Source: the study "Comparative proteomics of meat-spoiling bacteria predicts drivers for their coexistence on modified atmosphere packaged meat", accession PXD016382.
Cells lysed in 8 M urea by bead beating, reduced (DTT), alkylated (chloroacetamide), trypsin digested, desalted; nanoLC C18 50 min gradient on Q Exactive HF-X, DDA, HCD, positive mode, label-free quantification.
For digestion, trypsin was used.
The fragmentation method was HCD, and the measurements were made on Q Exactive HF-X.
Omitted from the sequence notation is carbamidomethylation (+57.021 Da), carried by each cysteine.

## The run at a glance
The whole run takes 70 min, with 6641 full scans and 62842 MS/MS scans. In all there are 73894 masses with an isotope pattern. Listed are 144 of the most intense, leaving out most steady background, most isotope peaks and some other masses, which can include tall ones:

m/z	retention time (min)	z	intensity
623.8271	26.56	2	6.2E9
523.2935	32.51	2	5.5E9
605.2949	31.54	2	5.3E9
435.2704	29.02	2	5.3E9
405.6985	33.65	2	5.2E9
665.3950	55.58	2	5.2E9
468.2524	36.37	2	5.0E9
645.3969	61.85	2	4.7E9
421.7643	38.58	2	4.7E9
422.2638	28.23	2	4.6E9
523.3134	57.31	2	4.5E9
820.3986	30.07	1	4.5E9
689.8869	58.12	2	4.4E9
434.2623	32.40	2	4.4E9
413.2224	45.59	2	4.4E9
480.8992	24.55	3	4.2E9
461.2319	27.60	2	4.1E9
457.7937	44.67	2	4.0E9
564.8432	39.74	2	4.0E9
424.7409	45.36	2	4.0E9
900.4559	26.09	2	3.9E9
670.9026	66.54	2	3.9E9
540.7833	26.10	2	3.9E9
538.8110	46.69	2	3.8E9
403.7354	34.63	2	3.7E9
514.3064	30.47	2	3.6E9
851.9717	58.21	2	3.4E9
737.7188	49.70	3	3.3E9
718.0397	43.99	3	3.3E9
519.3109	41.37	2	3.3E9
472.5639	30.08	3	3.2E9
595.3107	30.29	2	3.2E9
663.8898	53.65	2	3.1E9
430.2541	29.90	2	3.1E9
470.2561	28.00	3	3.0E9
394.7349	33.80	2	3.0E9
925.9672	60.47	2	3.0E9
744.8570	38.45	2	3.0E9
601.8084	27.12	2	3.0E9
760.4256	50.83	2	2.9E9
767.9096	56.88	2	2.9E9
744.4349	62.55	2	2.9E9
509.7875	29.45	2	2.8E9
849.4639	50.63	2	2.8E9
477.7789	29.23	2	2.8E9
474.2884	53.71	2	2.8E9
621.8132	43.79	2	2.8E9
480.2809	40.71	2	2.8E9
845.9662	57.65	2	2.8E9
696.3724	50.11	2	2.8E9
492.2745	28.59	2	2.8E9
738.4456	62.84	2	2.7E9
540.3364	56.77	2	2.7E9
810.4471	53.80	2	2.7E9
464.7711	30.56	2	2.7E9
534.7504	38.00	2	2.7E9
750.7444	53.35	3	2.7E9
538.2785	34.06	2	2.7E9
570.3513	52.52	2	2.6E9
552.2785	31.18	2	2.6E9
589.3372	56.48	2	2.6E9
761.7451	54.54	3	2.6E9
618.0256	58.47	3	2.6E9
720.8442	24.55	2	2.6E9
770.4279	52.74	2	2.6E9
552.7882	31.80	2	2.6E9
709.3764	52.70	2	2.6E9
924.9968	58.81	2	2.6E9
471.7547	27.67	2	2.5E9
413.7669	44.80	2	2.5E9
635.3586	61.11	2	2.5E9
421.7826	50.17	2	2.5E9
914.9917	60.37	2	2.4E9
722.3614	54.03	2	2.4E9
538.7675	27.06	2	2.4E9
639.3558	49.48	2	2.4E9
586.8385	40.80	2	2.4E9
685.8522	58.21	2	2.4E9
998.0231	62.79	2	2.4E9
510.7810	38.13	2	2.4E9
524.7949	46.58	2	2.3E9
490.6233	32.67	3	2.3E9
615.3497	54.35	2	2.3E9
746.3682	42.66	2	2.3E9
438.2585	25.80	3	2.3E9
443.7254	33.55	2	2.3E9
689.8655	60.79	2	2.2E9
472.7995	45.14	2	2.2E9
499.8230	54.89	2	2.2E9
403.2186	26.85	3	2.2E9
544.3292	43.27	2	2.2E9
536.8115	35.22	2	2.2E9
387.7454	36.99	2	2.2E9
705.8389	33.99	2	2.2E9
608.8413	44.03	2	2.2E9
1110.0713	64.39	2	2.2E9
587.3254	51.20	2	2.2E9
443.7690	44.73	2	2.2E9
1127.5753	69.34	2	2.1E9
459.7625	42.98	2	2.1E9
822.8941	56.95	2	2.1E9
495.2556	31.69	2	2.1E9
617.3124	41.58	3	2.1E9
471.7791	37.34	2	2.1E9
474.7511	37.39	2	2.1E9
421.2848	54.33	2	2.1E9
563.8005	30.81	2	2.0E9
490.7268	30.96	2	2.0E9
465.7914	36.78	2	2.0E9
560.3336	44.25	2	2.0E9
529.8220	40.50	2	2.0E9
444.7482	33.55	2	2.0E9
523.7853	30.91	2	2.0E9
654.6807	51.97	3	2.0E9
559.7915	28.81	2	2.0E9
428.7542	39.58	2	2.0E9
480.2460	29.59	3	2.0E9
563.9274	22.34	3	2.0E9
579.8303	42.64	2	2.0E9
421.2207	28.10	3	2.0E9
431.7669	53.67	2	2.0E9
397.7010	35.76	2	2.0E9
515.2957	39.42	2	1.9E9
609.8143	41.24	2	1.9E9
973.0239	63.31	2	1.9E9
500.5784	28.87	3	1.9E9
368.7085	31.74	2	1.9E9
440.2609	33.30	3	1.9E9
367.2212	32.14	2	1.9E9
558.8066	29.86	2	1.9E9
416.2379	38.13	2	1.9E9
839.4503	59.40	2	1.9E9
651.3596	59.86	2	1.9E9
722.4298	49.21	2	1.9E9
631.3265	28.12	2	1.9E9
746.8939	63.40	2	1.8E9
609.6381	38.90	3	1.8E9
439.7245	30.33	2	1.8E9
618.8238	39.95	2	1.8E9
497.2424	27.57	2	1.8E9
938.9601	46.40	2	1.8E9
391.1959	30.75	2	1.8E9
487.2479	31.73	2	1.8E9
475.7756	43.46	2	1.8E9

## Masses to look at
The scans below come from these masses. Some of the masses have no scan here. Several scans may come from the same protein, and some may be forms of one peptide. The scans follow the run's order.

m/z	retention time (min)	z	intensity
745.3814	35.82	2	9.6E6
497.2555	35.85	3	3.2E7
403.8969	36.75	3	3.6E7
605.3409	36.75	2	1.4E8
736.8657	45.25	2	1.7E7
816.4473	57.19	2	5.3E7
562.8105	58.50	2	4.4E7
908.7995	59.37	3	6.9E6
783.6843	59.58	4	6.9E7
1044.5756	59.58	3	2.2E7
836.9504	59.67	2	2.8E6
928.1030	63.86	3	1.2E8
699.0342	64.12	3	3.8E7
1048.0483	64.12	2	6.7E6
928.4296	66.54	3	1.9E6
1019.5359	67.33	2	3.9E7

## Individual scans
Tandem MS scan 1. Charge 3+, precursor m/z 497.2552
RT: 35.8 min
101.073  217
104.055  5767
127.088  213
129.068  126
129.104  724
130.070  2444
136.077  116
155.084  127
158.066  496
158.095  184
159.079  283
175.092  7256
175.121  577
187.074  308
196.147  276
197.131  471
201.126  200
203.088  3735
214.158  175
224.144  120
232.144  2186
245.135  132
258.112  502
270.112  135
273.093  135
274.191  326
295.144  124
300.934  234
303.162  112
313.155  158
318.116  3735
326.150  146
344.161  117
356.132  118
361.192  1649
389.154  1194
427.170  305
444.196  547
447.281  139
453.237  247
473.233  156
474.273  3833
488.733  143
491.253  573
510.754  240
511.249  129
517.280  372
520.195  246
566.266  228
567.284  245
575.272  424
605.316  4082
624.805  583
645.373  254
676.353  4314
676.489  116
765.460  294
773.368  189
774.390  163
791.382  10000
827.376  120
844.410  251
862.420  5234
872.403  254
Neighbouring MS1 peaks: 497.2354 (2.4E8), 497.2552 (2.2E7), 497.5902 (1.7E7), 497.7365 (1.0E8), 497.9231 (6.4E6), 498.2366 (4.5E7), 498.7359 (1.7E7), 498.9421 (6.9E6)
Fragment matches: 101.073 a(1)+, 104.055 imm(M), 158.095 y(1)-NH3+, 175.121 y(1)+, 214.158 a(2)+, 224.144 b(2)-H2O+, 274.191 y(2)+, 453.237 y(7)++, 491.253 p-H2O+++, 510.754 y(8)++, 517.280 y(4)+, 566.266 y(9)-H2O++, 567.284 b(5)-H2O+, 575.272 y(9)++, 624.805 y(10)++, 645.373 y(5)+, 827.376 b(7)-H2O+
Candidates: {"QIVEDMEKNEVR": "99%"}
Protein: Polyribonucleotide nucleotidyltransferase (pnp, A0AAW9JXG9)
Likely interfering peptide: MADAMIEGR [z=2] - 203.088 b(2)+, 232.144 y(2)+, 318.116 b(3)+, 389.154 b(4)+, 474.273 y(4)+, 520.195 b(5)+, 605.316 y(5)+, 676.353 y(6)+, 791.382 y(7)+, 862.420 y(8)+

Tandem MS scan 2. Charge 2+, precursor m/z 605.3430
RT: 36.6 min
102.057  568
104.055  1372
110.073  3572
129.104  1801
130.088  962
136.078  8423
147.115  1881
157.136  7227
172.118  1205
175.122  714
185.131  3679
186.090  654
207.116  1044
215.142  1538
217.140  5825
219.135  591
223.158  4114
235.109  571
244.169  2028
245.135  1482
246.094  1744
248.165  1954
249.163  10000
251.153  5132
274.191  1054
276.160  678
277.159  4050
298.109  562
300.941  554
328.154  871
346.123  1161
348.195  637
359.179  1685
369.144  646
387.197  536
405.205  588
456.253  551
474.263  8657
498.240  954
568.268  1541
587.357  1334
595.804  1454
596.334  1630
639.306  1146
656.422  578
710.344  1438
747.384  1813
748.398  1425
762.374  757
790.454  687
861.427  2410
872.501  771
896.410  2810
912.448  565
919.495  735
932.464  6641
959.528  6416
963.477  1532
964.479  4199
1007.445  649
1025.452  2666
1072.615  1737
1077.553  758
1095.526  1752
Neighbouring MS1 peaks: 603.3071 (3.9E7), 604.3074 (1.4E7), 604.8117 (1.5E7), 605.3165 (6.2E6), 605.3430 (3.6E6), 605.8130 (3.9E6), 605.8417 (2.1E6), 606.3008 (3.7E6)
Fragment matches: 102.057 imm(E), 110.073 imm(H), 175.122 y(1)+, 223.158 a(2)+, 251.153 b(2)+, 596.334 p-H2O++, 656.422 y(6)+, 872.501 y(8)+, 959.528 y(9)+, 1072.615 y(10)+
Candidates: {"HLSSETGILPR": "99%"}
Protein: Polyribonucleotide nucleotidyltransferase (pnp, A0AAW9JXG9)
Likely interfering peptide: ALEGEAAYEEK [z=2] - 147.115 y(1)+, 185.131 b(2)+, 276.160 y(2)+, 405.205 y(3)+, 568.268 y(4)+, 639.306 y(5)+, 710.344 y(6)+, 896.410 y(8)+, 1025.452 y(9)+

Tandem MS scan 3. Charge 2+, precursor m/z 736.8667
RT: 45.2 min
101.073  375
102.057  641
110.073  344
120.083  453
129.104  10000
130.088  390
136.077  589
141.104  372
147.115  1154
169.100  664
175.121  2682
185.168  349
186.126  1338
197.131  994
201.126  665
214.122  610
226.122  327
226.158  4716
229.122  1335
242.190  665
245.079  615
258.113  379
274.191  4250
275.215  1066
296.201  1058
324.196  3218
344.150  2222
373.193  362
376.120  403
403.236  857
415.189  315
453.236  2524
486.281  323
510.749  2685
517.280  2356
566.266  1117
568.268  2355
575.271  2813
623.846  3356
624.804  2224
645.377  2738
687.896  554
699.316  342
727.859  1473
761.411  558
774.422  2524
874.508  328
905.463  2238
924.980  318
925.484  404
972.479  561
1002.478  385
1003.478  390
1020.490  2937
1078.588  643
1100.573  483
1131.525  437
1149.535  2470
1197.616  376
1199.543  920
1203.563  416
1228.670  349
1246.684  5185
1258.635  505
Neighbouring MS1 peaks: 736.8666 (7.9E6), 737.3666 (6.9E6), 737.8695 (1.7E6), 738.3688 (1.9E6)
Compared with scan 1, this peptide measures about 17.02 Da lighter. Recurring here: that scan's y(1)+, y(2)+, y(4)+, y(5)+, y(8)++, y(9)++ and y(10)++.
Fragment matches: 101.073 imm(Q), 102.057 imm(E), 175.121 y(1)+, 197.131 a(2)+, 201.126 VE-CO internal, 229.122 VE internal, 245.079 ED internal, 274.191 y(2)+, 296.201 a(3)+, 324.196 b(3)+, 344.150 VED internal, 376.120 EDM internal, 403.236 y(3)+, 453.236 b(4)+, 510.749 y(8)++, 517.280 y(4)+, 566.266 y(9)-H2O++, 568.268 b(5)+, 575.271 y(9)++, 624.804 y(10)++, 645.377 y(5)+, 699.316 b(6)+, 727.859 p-H2O++, 774.422 y(6)+, 905.463 y(7)+, 1002.478 y(8)-H2O+, 1003.478 y(8)-H2O+ isotope, 1020.490 y(8)+, 1131.525 y(9)-H2O+, 1149.535 y(9)+, 1199.543 b(10)+
Candidates: {"[-17.0265]-QIVEDMEKNEVR": "99%"}
Protein: Polyribonucleotide nucleotidyltransferase (pnp, A0AAW9JXG9)

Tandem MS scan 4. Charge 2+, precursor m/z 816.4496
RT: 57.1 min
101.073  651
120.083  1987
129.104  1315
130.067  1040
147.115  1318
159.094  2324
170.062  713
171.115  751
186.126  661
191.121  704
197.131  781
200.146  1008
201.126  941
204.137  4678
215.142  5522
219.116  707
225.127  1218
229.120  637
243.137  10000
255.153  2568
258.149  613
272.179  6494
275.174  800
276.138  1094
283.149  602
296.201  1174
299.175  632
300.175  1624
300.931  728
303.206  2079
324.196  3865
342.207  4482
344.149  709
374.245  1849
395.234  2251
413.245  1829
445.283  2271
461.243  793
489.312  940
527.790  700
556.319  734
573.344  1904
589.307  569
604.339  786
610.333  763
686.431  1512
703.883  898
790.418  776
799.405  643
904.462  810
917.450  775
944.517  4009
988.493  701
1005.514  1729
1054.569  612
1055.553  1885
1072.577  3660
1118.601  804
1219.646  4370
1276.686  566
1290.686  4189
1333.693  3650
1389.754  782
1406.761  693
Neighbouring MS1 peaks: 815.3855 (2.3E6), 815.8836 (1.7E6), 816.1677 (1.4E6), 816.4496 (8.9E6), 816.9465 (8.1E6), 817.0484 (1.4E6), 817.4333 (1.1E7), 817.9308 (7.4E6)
Fragment matches: 101.073 imm(Q), 120.083 imm(F), 129.104 y(1)-H2O+, 147.115 y(1)+, 171.115 VA internal, 186.126 y(2)-H2O+, 191.121 AF-CO internal, 204.137 y(2)+, 215.142 a(2)+, 219.116 AF internal, 225.127 b(2)-H2O+, 243.137 b(2)+, 276.138 FQ internal, 299.175 AAVG internal, 303.206 y(3)+, 324.196 b(3)-H2O+, 342.207 b(3)+, 374.245 y(4)+, 395.234 b(4)-H2O+, 413.245 b(4)+, 445.283 y(5)+, 527.790 y(10)-H2O++, 556.319 y(6)-NH3+, 573.344 y(6)+, 610.333 y(11)++, 686.431 y(7)+, 799.405 b(7)-H2O+, 944.517 y(9)+, 1054.569 y(10)-H2O+, 1055.553 y(10)-NH3+, 1072.577 y(10)+, 1219.646 y(11)+, 1290.686 y(12)+, 1389.754 y(13)+
Candidates: {"ELVAFQEEIQAAVGK": "98%"}
Protein: Polyribonucleotide nucleotidyltransferase (pnp, A0AAW9JXG9)
Likely interfering peptide: WLGGTLTNWDTIQK [z=2] - 275.174 y(2)+, 300.175 b(2)+, 489.312 y(4)+, 604.339 y(5)+, 790.418 y(6)+, 904.462 y(7)+, 1005.514 y(8)+, 1118.601 y(9)+, 1333.693 y(12)+

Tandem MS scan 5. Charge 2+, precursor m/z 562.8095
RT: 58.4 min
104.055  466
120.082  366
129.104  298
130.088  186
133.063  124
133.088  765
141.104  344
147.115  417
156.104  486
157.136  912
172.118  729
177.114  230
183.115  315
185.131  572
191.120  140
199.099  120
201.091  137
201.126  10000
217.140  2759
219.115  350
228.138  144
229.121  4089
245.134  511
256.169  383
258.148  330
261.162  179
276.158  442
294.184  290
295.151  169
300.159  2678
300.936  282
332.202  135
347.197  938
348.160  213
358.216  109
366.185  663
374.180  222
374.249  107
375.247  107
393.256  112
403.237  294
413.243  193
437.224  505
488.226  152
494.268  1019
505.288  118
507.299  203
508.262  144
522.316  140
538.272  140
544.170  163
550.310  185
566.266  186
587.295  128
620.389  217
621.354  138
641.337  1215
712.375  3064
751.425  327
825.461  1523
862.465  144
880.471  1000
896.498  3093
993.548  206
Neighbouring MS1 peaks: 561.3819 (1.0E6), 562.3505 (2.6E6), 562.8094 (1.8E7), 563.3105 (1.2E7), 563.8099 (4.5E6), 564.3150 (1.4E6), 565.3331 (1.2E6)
Fragment matches: 120.082 imm(F), 129.104 y(1)-H2O+, 130.088 y(1)-NH3+, 147.115 y(1)+, 157.136 IA-CO internal, 185.131 IA internal, 191.120 AF-CO internal, 201.091 AE internal, 201.126 a(2)+, 219.115 AF internal, 229.121 b(2)+, 256.169 AIA internal, 258.148 y(2)-H2O+, 276.158 y(2)+, 300.159 b(3)+, 332.202 IAF internal, 347.197 y(3)+, 348.160 FAE internal, 366.185 AFF internal, 403.237 AIAF internal, 413.243 b(4)+, 437.224 AFFA internal, 494.268 y(4)+, 641.337 y(5)+, 712.375 y(6)+, 825.461 y(7)+, 896.498 y(8)+
Candidates: {"DIAIAFFAEK": "99%"}
Protein: Polyribonucleotide nucleotidyltransferase (pnp, A0AAW9JXG9)
Likely interfering peptide: MIEMLNVFK [z=2] - 245.134 b(2)+, 294.184 y(2)+, 374.180 b(3)+, 393.256 y(3)+, 507.299 y(4)+, 751.425 y(6)+, 880.471 y(7)+

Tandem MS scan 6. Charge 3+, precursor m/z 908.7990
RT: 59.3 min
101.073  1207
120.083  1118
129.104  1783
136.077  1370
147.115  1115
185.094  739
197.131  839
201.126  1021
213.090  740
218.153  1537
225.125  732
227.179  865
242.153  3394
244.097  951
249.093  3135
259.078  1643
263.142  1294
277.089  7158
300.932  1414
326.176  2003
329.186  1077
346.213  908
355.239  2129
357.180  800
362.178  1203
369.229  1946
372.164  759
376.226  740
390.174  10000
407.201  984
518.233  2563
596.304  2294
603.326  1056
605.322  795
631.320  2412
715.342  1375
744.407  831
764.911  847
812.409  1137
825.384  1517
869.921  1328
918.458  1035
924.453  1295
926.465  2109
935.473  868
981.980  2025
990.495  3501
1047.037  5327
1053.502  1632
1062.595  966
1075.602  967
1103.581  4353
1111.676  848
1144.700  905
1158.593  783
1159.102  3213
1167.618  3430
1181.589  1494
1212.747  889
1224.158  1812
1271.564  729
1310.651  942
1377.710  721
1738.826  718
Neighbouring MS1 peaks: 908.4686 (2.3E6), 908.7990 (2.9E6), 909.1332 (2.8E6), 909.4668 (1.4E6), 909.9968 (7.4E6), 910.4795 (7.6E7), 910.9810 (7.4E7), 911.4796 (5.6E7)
Fragment matches: 101.073 imm(Q), 129.104 y(1)-H2O+, 136.077 imm(Y), 147.115 y(1)+, 201.126 y(2)-NH3+, 213.090 b(2)-CH4SO+, 218.153 y(2)+, 227.179 LL internal, 242.153 IQ internal, 249.093 a(2)+, 259.078 b(2)-H2O+, 277.089 b(2)+, 326.176 b(3)-CH4SO+, 329.186 y(3)-NH3+, 346.213 y(3)+, 355.239 IQL internal, 357.180 QID internal, 362.178 a(3)+, 372.164 b(3)-H2O+, 390.174 b(3)+, 518.233 b(4)+, 603.326 a(5)+, 631.320 b(5)+, 744.407 b(6)+, 812.409 y(14)++, 825.384 y(7)+, 869.921 y(15)++, 924.453 y(8)+, 926.465 y(16)++, 981.980 y(17)-NH3++, 990.495 y(17)++, 1047.037 y(18)++, 1053.502 y(9)+, 1103.581 y(19)++, 1159.102 y(20)-NH3++, 1167.618 y(20)++, 1181.589 y(10)+, 1224.158 y(21)++, 1738.826 y(15)+
Candidates: {"M[+15.9949]EIQLLQIDAELEKEVNDSYQAK as its M+1 isotope": "99%"}
Protein: Polyribonucleotide nucleotidyltransferase (pnp, A0AAW9JXG9)

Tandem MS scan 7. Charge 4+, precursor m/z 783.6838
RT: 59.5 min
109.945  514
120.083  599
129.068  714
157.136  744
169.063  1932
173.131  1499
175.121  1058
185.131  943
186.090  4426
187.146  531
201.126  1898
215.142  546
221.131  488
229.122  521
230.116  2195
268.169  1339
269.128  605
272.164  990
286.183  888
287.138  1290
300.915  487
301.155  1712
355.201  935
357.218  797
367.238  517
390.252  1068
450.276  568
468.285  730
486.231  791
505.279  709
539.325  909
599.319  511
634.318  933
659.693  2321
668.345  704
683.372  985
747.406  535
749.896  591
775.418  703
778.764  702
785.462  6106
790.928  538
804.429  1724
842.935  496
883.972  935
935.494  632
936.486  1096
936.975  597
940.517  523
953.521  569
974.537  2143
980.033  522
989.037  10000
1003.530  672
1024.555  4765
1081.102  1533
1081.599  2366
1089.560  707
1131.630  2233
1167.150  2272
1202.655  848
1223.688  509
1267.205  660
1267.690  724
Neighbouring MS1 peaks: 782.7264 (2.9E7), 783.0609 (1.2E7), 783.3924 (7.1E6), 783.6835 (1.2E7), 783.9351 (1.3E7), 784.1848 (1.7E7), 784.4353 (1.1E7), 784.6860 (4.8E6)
Fragment matches: 157.136 AL-CO internal, 169.063 b(2)-NH3+, 173.131 LS-CO internal, 175.121 y(1)+, 185.131 AL internal, 186.090 b(2)+, 187.146 TL-CO internal, 201.126 LS internal, 215.142 TL internal, 229.122 ID internal, 230.116 QT internal, 268.169 PLG internal, 269.128 b(3)-H2O+, 272.164 ALS internal, 287.138 b(3)+, 301.155 TQA internal, 357.218 ATLA internal, 390.252 y(3)+, 486.231 b(5)+, 505.279 y(4)+, 599.319 b(6)+, 634.318 y(5)+, 659.693 y(18)+++, 668.345 b(7)-H2O+, 683.372 y(19)+++, 747.406 y(6)+, 790.928 y(14)++, 804.429 y(7)+, 883.972 y(16)++, 940.517 y(17)++, 953.521 b(10)-H2O+, 974.537 y(9)+, 980.033 y(18)-H2O++, 989.037 y(18)++, 1024.555 y(19)++, 1081.102 y(20)++, 1081.599 y(20)++ isotope, 1089.560 y(10)+, 1131.630 y(21)++, 1167.150 y(22)++, 1202.655 y(11)+, 1223.688 y(23)++, 1267.205 y(24)++
Candidates: {"GQTQALSIATLAPLGEHQIIDGLGLEDSKR": "99%"}
Protein: Polyribonucleotide nucleotidyltransferase (pnp, A0AAW9JXG9)

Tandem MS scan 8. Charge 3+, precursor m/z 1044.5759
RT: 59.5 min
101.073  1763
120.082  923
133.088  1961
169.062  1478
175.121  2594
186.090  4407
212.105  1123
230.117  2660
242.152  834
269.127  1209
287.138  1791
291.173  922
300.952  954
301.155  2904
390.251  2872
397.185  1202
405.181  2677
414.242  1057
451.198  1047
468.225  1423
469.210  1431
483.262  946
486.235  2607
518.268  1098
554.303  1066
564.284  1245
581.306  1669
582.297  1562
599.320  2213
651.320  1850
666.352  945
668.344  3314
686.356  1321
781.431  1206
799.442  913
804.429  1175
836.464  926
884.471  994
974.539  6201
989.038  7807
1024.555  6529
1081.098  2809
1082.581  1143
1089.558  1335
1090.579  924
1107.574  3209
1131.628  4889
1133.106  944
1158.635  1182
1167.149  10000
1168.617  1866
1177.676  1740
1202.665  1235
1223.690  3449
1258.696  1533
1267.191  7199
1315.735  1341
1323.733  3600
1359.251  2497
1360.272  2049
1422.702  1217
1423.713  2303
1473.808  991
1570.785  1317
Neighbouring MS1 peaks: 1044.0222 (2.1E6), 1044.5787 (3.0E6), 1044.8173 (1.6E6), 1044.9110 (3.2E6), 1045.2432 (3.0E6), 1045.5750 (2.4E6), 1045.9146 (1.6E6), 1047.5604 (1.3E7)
Same neutral mass as scan 7, in a different charge state and at about the same time. Recurring here: that scan's y(11)+, y(18)++, y(19)++, y(20)++, y(21)++, y(22)++, y(23)++ and y(24)++.
Fragment matches: 101.073 imm(Q), 169.062 b(2)-NH3+, 175.121 y(1)+, 186.090 b(2)+, 212.105 QT-H2O internal, 230.117 QT internal, 242.152 QI internal, 269.127 b(3)-H2O+, 287.138 b(3)+, 301.155 TQA internal, 390.251 y(3)+, 397.185 b(4)-H2O+, 414.242 TQAL internal, 468.225 b(5)-H2O+, 469.210 b(5)-NH3+, 486.235 b(5)+, 581.306 b(6)-H2O+, 582.297 b(6)-NH3+, 599.320 b(6)+, 668.344 b(7)-H2O+, 686.356 b(7)+, 781.431 b(8)-H2O+, 799.442 b(8)+, 804.429 y(7)+, 836.464 b(17)-NH3++, 974.539 y(9)+, 989.038 y(18)++, 1024.555 y(19)++, 1081.098 y(20)++, 1089.558 y(10)+, 1131.628 y(21)++, 1158.635 y(22)-NH3++, 1167.149 y(22)++, 1202.665 y(11)+, 1223.690 y(23)++, 1258.696 y(24)-NH3++, 1267.191 y(24)++, 1315.735 y(12)+, 1323.733 y(25)++, 1359.251 y(26)++, 1473.808 y(28)++
Candidates: {"GQTQALSIATLAPLGEHQIIDGLGLEDSKR": "99%"}
Protein: Polyribonucleotide nucleotidyltransferase (pnp, A0AAW9JXG9)

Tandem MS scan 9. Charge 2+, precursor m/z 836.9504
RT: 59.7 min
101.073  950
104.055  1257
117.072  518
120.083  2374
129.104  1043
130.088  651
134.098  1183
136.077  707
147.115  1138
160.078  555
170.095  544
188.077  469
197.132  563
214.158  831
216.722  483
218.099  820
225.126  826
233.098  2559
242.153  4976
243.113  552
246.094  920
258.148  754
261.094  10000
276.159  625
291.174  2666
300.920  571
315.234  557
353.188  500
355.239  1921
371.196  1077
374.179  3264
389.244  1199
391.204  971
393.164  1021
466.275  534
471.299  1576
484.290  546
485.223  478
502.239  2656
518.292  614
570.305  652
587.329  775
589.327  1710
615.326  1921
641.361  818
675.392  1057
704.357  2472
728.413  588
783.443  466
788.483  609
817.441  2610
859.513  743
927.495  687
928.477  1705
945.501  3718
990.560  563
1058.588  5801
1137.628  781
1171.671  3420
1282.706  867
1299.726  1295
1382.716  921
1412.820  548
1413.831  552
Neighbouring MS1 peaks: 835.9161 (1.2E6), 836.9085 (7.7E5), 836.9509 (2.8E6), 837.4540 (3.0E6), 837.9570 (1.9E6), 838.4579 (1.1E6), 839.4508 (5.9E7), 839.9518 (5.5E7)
Fragment matches: 101.073 imm(Q), 104.055 imm(M), 129.104 y(1)-H2O+, 130.088 y(1)-NH3+, 147.115 y(1)+, 214.158 IQ-CO internal, 233.098 a(2)+, 242.153 IQ internal, 258.148 y(2)-H2O+, 261.094 b(2)+, 276.159 y(2)+, 353.188 EIQ-H2O internal, 355.239 IQL internal, 371.196 EIQ internal, 374.179 b(3)+, 389.244 y(3)+, 502.239 b(4)+, 518.292 y(4)+, 587.329 a(5)+, 589.327 y(5)+, 615.326 b(5)+, 641.361 y(11)-H2O++, 704.357 y(6)+, 728.413 b(6)+, 817.441 y(7)+, 927.495 y(8)-H2O+, 928.477 y(8)-NH3+, 945.501 y(8)+, 1058.588 y(9)+, 1171.671 y(10)+, 1282.706 y(11)-NH3+, 1299.726 y(11)+, 1412.820 y(12)+, 1413.831 y(12)+ isotope
Candidates: {"MEIQLLQIDAELEK": "90%"}
Protein: Polyribonucleotide nucleotidyltransferase (pnp, A0AAW9JXG9)

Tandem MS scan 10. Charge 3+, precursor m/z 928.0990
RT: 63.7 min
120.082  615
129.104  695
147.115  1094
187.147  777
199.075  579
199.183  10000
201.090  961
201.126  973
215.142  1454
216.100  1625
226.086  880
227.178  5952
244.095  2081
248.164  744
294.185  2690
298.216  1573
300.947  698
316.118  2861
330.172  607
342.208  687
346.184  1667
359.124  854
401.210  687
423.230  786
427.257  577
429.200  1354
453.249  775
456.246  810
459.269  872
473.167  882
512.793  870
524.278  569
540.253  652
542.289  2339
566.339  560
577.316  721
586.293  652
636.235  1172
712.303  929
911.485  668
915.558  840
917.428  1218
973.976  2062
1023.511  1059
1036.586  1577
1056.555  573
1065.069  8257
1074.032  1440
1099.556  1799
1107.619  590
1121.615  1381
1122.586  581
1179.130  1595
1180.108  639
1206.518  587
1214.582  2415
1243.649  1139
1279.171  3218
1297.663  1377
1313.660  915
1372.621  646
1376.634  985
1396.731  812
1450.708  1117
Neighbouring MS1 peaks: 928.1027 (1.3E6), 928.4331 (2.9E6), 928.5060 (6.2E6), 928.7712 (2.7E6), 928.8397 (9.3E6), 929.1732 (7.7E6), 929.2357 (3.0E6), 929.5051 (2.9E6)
Fragment matches: 120.082 imm(F), 129.104 y(1)-H2O+, 147.115 y(1)+, 216.100 a(2)+, 226.086 b(2)-H2O+, 244.095 b(2)+, 294.185 y(2)+, 330.172 LTD internal, 359.124 b(3)+, 473.167 b(4)+, 540.253 y(4)+, 636.235 b(5)+, 712.303 y(6)+, 917.428 y(16)++, 973.976 y(17)++, 1023.511 y(18)++, 1074.032 y(19)++, 1206.518 y(10)+, 1376.634 y(12)+
Candidates: {"NEDNYTVLTDIQGLEDHLGDMDFK": "99%"}
Protein: Polyribonucleotide nucleotidyltransferase (pnp, A0AAW9JXG9)

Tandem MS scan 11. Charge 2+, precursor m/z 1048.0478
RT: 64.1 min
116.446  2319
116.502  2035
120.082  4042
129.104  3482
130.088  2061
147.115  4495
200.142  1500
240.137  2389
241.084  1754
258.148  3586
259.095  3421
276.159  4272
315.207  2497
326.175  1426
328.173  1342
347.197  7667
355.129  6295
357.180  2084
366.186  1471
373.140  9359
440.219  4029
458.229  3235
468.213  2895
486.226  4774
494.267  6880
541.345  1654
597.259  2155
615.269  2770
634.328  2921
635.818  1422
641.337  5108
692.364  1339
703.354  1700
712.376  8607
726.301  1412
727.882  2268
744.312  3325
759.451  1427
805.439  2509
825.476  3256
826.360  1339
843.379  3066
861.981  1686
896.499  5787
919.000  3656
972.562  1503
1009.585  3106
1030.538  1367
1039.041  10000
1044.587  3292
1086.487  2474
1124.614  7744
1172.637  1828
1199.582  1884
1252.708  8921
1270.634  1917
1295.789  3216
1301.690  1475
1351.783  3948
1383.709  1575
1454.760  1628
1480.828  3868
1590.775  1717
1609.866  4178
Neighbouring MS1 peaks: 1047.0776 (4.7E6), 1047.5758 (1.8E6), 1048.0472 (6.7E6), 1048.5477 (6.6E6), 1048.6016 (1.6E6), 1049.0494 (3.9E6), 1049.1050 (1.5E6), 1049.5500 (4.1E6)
Relative to scan 5, this peptide measures about 970.48 Da heavier. Recurring here: that scan's y(1)+, y(2)+, y(3)+, y(4)+, y(5)+, y(6)+ and y(8)+. Shifted by that mass: that scan's b(3)+ to 1270.634 (b(11)+ here), b(4)+ to 1383.709 (b(12)+ here).
Fragment matches: 120.082 imm(F), 129.104 y(1)-H2O+, 130.088 y(1)-NH3+, 147.115 y(1)+, 241.084 b(2)-H2O+, 258.148 y(2)-H2O+, 259.095 b(2)+, 276.159 y(2)+, 347.197 y(3)+, 355.129 b(3)-H2O+, 357.180 ENI internal, 366.186 AFF internal, 373.140 b(3)+, 458.229 a(4)+, 468.213 b(4)-H2O+, 486.226 b(4)+, 494.267 y(4)+, 597.259 b(5)-H2O+, 615.269 b(5)+, 635.818 b(11)++, 641.337 y(5)+, 692.364 b(12)++, 712.376 y(6)+, 726.301 b(6)-H2O+, 727.882 b(13)++, 744.312 b(6)+, 805.439 y(14)++, 826.360 b(7)-NH3+, 843.379 b(7)+, 861.981 y(15)++, 896.499 y(8)+, 919.000 y(16)++, 1009.585 y(9)+, 1039.041 p-H2O++, 1124.614 y(10)+, 1252.708 y(11)+, 1270.634 b(11)+, 1351.783 y(12)+, 1383.709 b(12)+, 1454.760 b(13)+, 1480.828 y(13)+, 1609.866 y(14)+
Candidates: {"EENIEEVKDIAIAFFAEK": "99%"}
Protein: Polyribonucleotide nucleotidyltransferase (pnp, A0AAW9JXG9)

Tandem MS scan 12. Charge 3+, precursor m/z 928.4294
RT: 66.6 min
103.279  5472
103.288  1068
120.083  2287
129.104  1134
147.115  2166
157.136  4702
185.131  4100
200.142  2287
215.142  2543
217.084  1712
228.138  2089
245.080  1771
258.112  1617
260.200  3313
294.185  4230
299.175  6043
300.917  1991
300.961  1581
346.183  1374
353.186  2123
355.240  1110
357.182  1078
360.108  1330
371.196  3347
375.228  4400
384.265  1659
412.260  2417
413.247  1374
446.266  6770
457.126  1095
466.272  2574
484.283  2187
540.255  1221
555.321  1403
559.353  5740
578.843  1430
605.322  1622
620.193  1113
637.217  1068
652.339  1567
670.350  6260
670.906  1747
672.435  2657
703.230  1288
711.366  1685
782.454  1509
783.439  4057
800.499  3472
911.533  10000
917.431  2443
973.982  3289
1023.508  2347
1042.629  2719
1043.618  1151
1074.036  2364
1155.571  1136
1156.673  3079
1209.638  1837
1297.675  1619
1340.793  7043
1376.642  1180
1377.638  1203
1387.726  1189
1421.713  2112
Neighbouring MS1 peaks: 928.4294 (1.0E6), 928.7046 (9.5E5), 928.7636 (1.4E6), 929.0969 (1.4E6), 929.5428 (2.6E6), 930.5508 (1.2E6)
Compared with scan 10, this peptide measures about 0.99 Da heavier. Shared peaks include scan 10's y(1)+, y(2)+, y(4)+, y(12)+, y(16)++, y(17)++, y(18)++ and y(19)++. Shifted by that mass: that scan's b(2)+ to 245.080, b(3)+ to 360.108, b(5)+ to 637.217.
Fragment matches: 120.083 imm(F), 129.104 y(1)-H2O+, 147.115 y(1)+, 217.084 a(2)+, 245.080 b(2)+, 294.185 y(2)+, 360.108 b(3)+, 457.126 b(4)-NH3+, 540.255 y(4)+, 620.193 b(5)-NH3+, 637.217 b(5)+, 917.431 y(16)++, 973.982 y(17)++, 1023.508 y(18)++, 1074.036 y(19)++, 1155.571 y(20)++, 1376.642 y(12)+, 1377.638 y(12)+ isotope
Candidates: {"N[+0.9840]EDNYTVLTDIQGLEDHLGDMDFK": "85%"}
Protein: Polyribonucleotide nucleotidyltransferase (pnp, A0AAW9JXG9)

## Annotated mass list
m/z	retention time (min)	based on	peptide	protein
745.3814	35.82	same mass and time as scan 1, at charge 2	QIVEDMEKNEVR	pnp
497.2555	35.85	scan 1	QIVEDMEKNEVR	pnp
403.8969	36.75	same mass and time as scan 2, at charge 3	HLSSETGILPR	pnp
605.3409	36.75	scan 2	HLSSETGILPR	pnp
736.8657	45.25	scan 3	[-17.0265]-QIVEDMEKNEVR	pnp
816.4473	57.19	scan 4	ELVAFQEEIQAAVGK	pnp
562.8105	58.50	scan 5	DIAIAFFAEK	pnp
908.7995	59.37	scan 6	M[+15.9949]EIQLLQIDAELEKEVNDSYQAK as its M+1 isotope	pnp
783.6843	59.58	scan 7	GQTQALSIATLAPLGEHQIIDGLGLEDSKR	pnp
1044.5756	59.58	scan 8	GQTQALSIATLAPLGEHQIIDGLGLEDSKR	pnp
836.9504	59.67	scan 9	MEIQLLQIDAELEK	pnp
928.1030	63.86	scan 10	NEDNYTVLTDIQGLEDHLGDMDFK	pnp
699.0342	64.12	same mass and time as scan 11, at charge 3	EENIEEVKDIAIAFFAEK	pnp
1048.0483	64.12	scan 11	EENIEEVKDIAIAFFAEK	pnp
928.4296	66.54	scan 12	N[+0.9840]EDNYTVLTDIQGLEDHLGDMDFK	pnp
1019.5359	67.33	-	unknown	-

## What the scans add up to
- Scans 1, 2, 3, 4, 5, 6, 7, 8, 9, 10, 11 and 12: 9 peptides of Polyribonucleotide nucleotidyltransferase (pnp, A0AAW9JXG9). These scans cover residues 213-227, 230-252, 266-283, 299-310, 330-340, 350-379 and 475-498 of its 704 residues.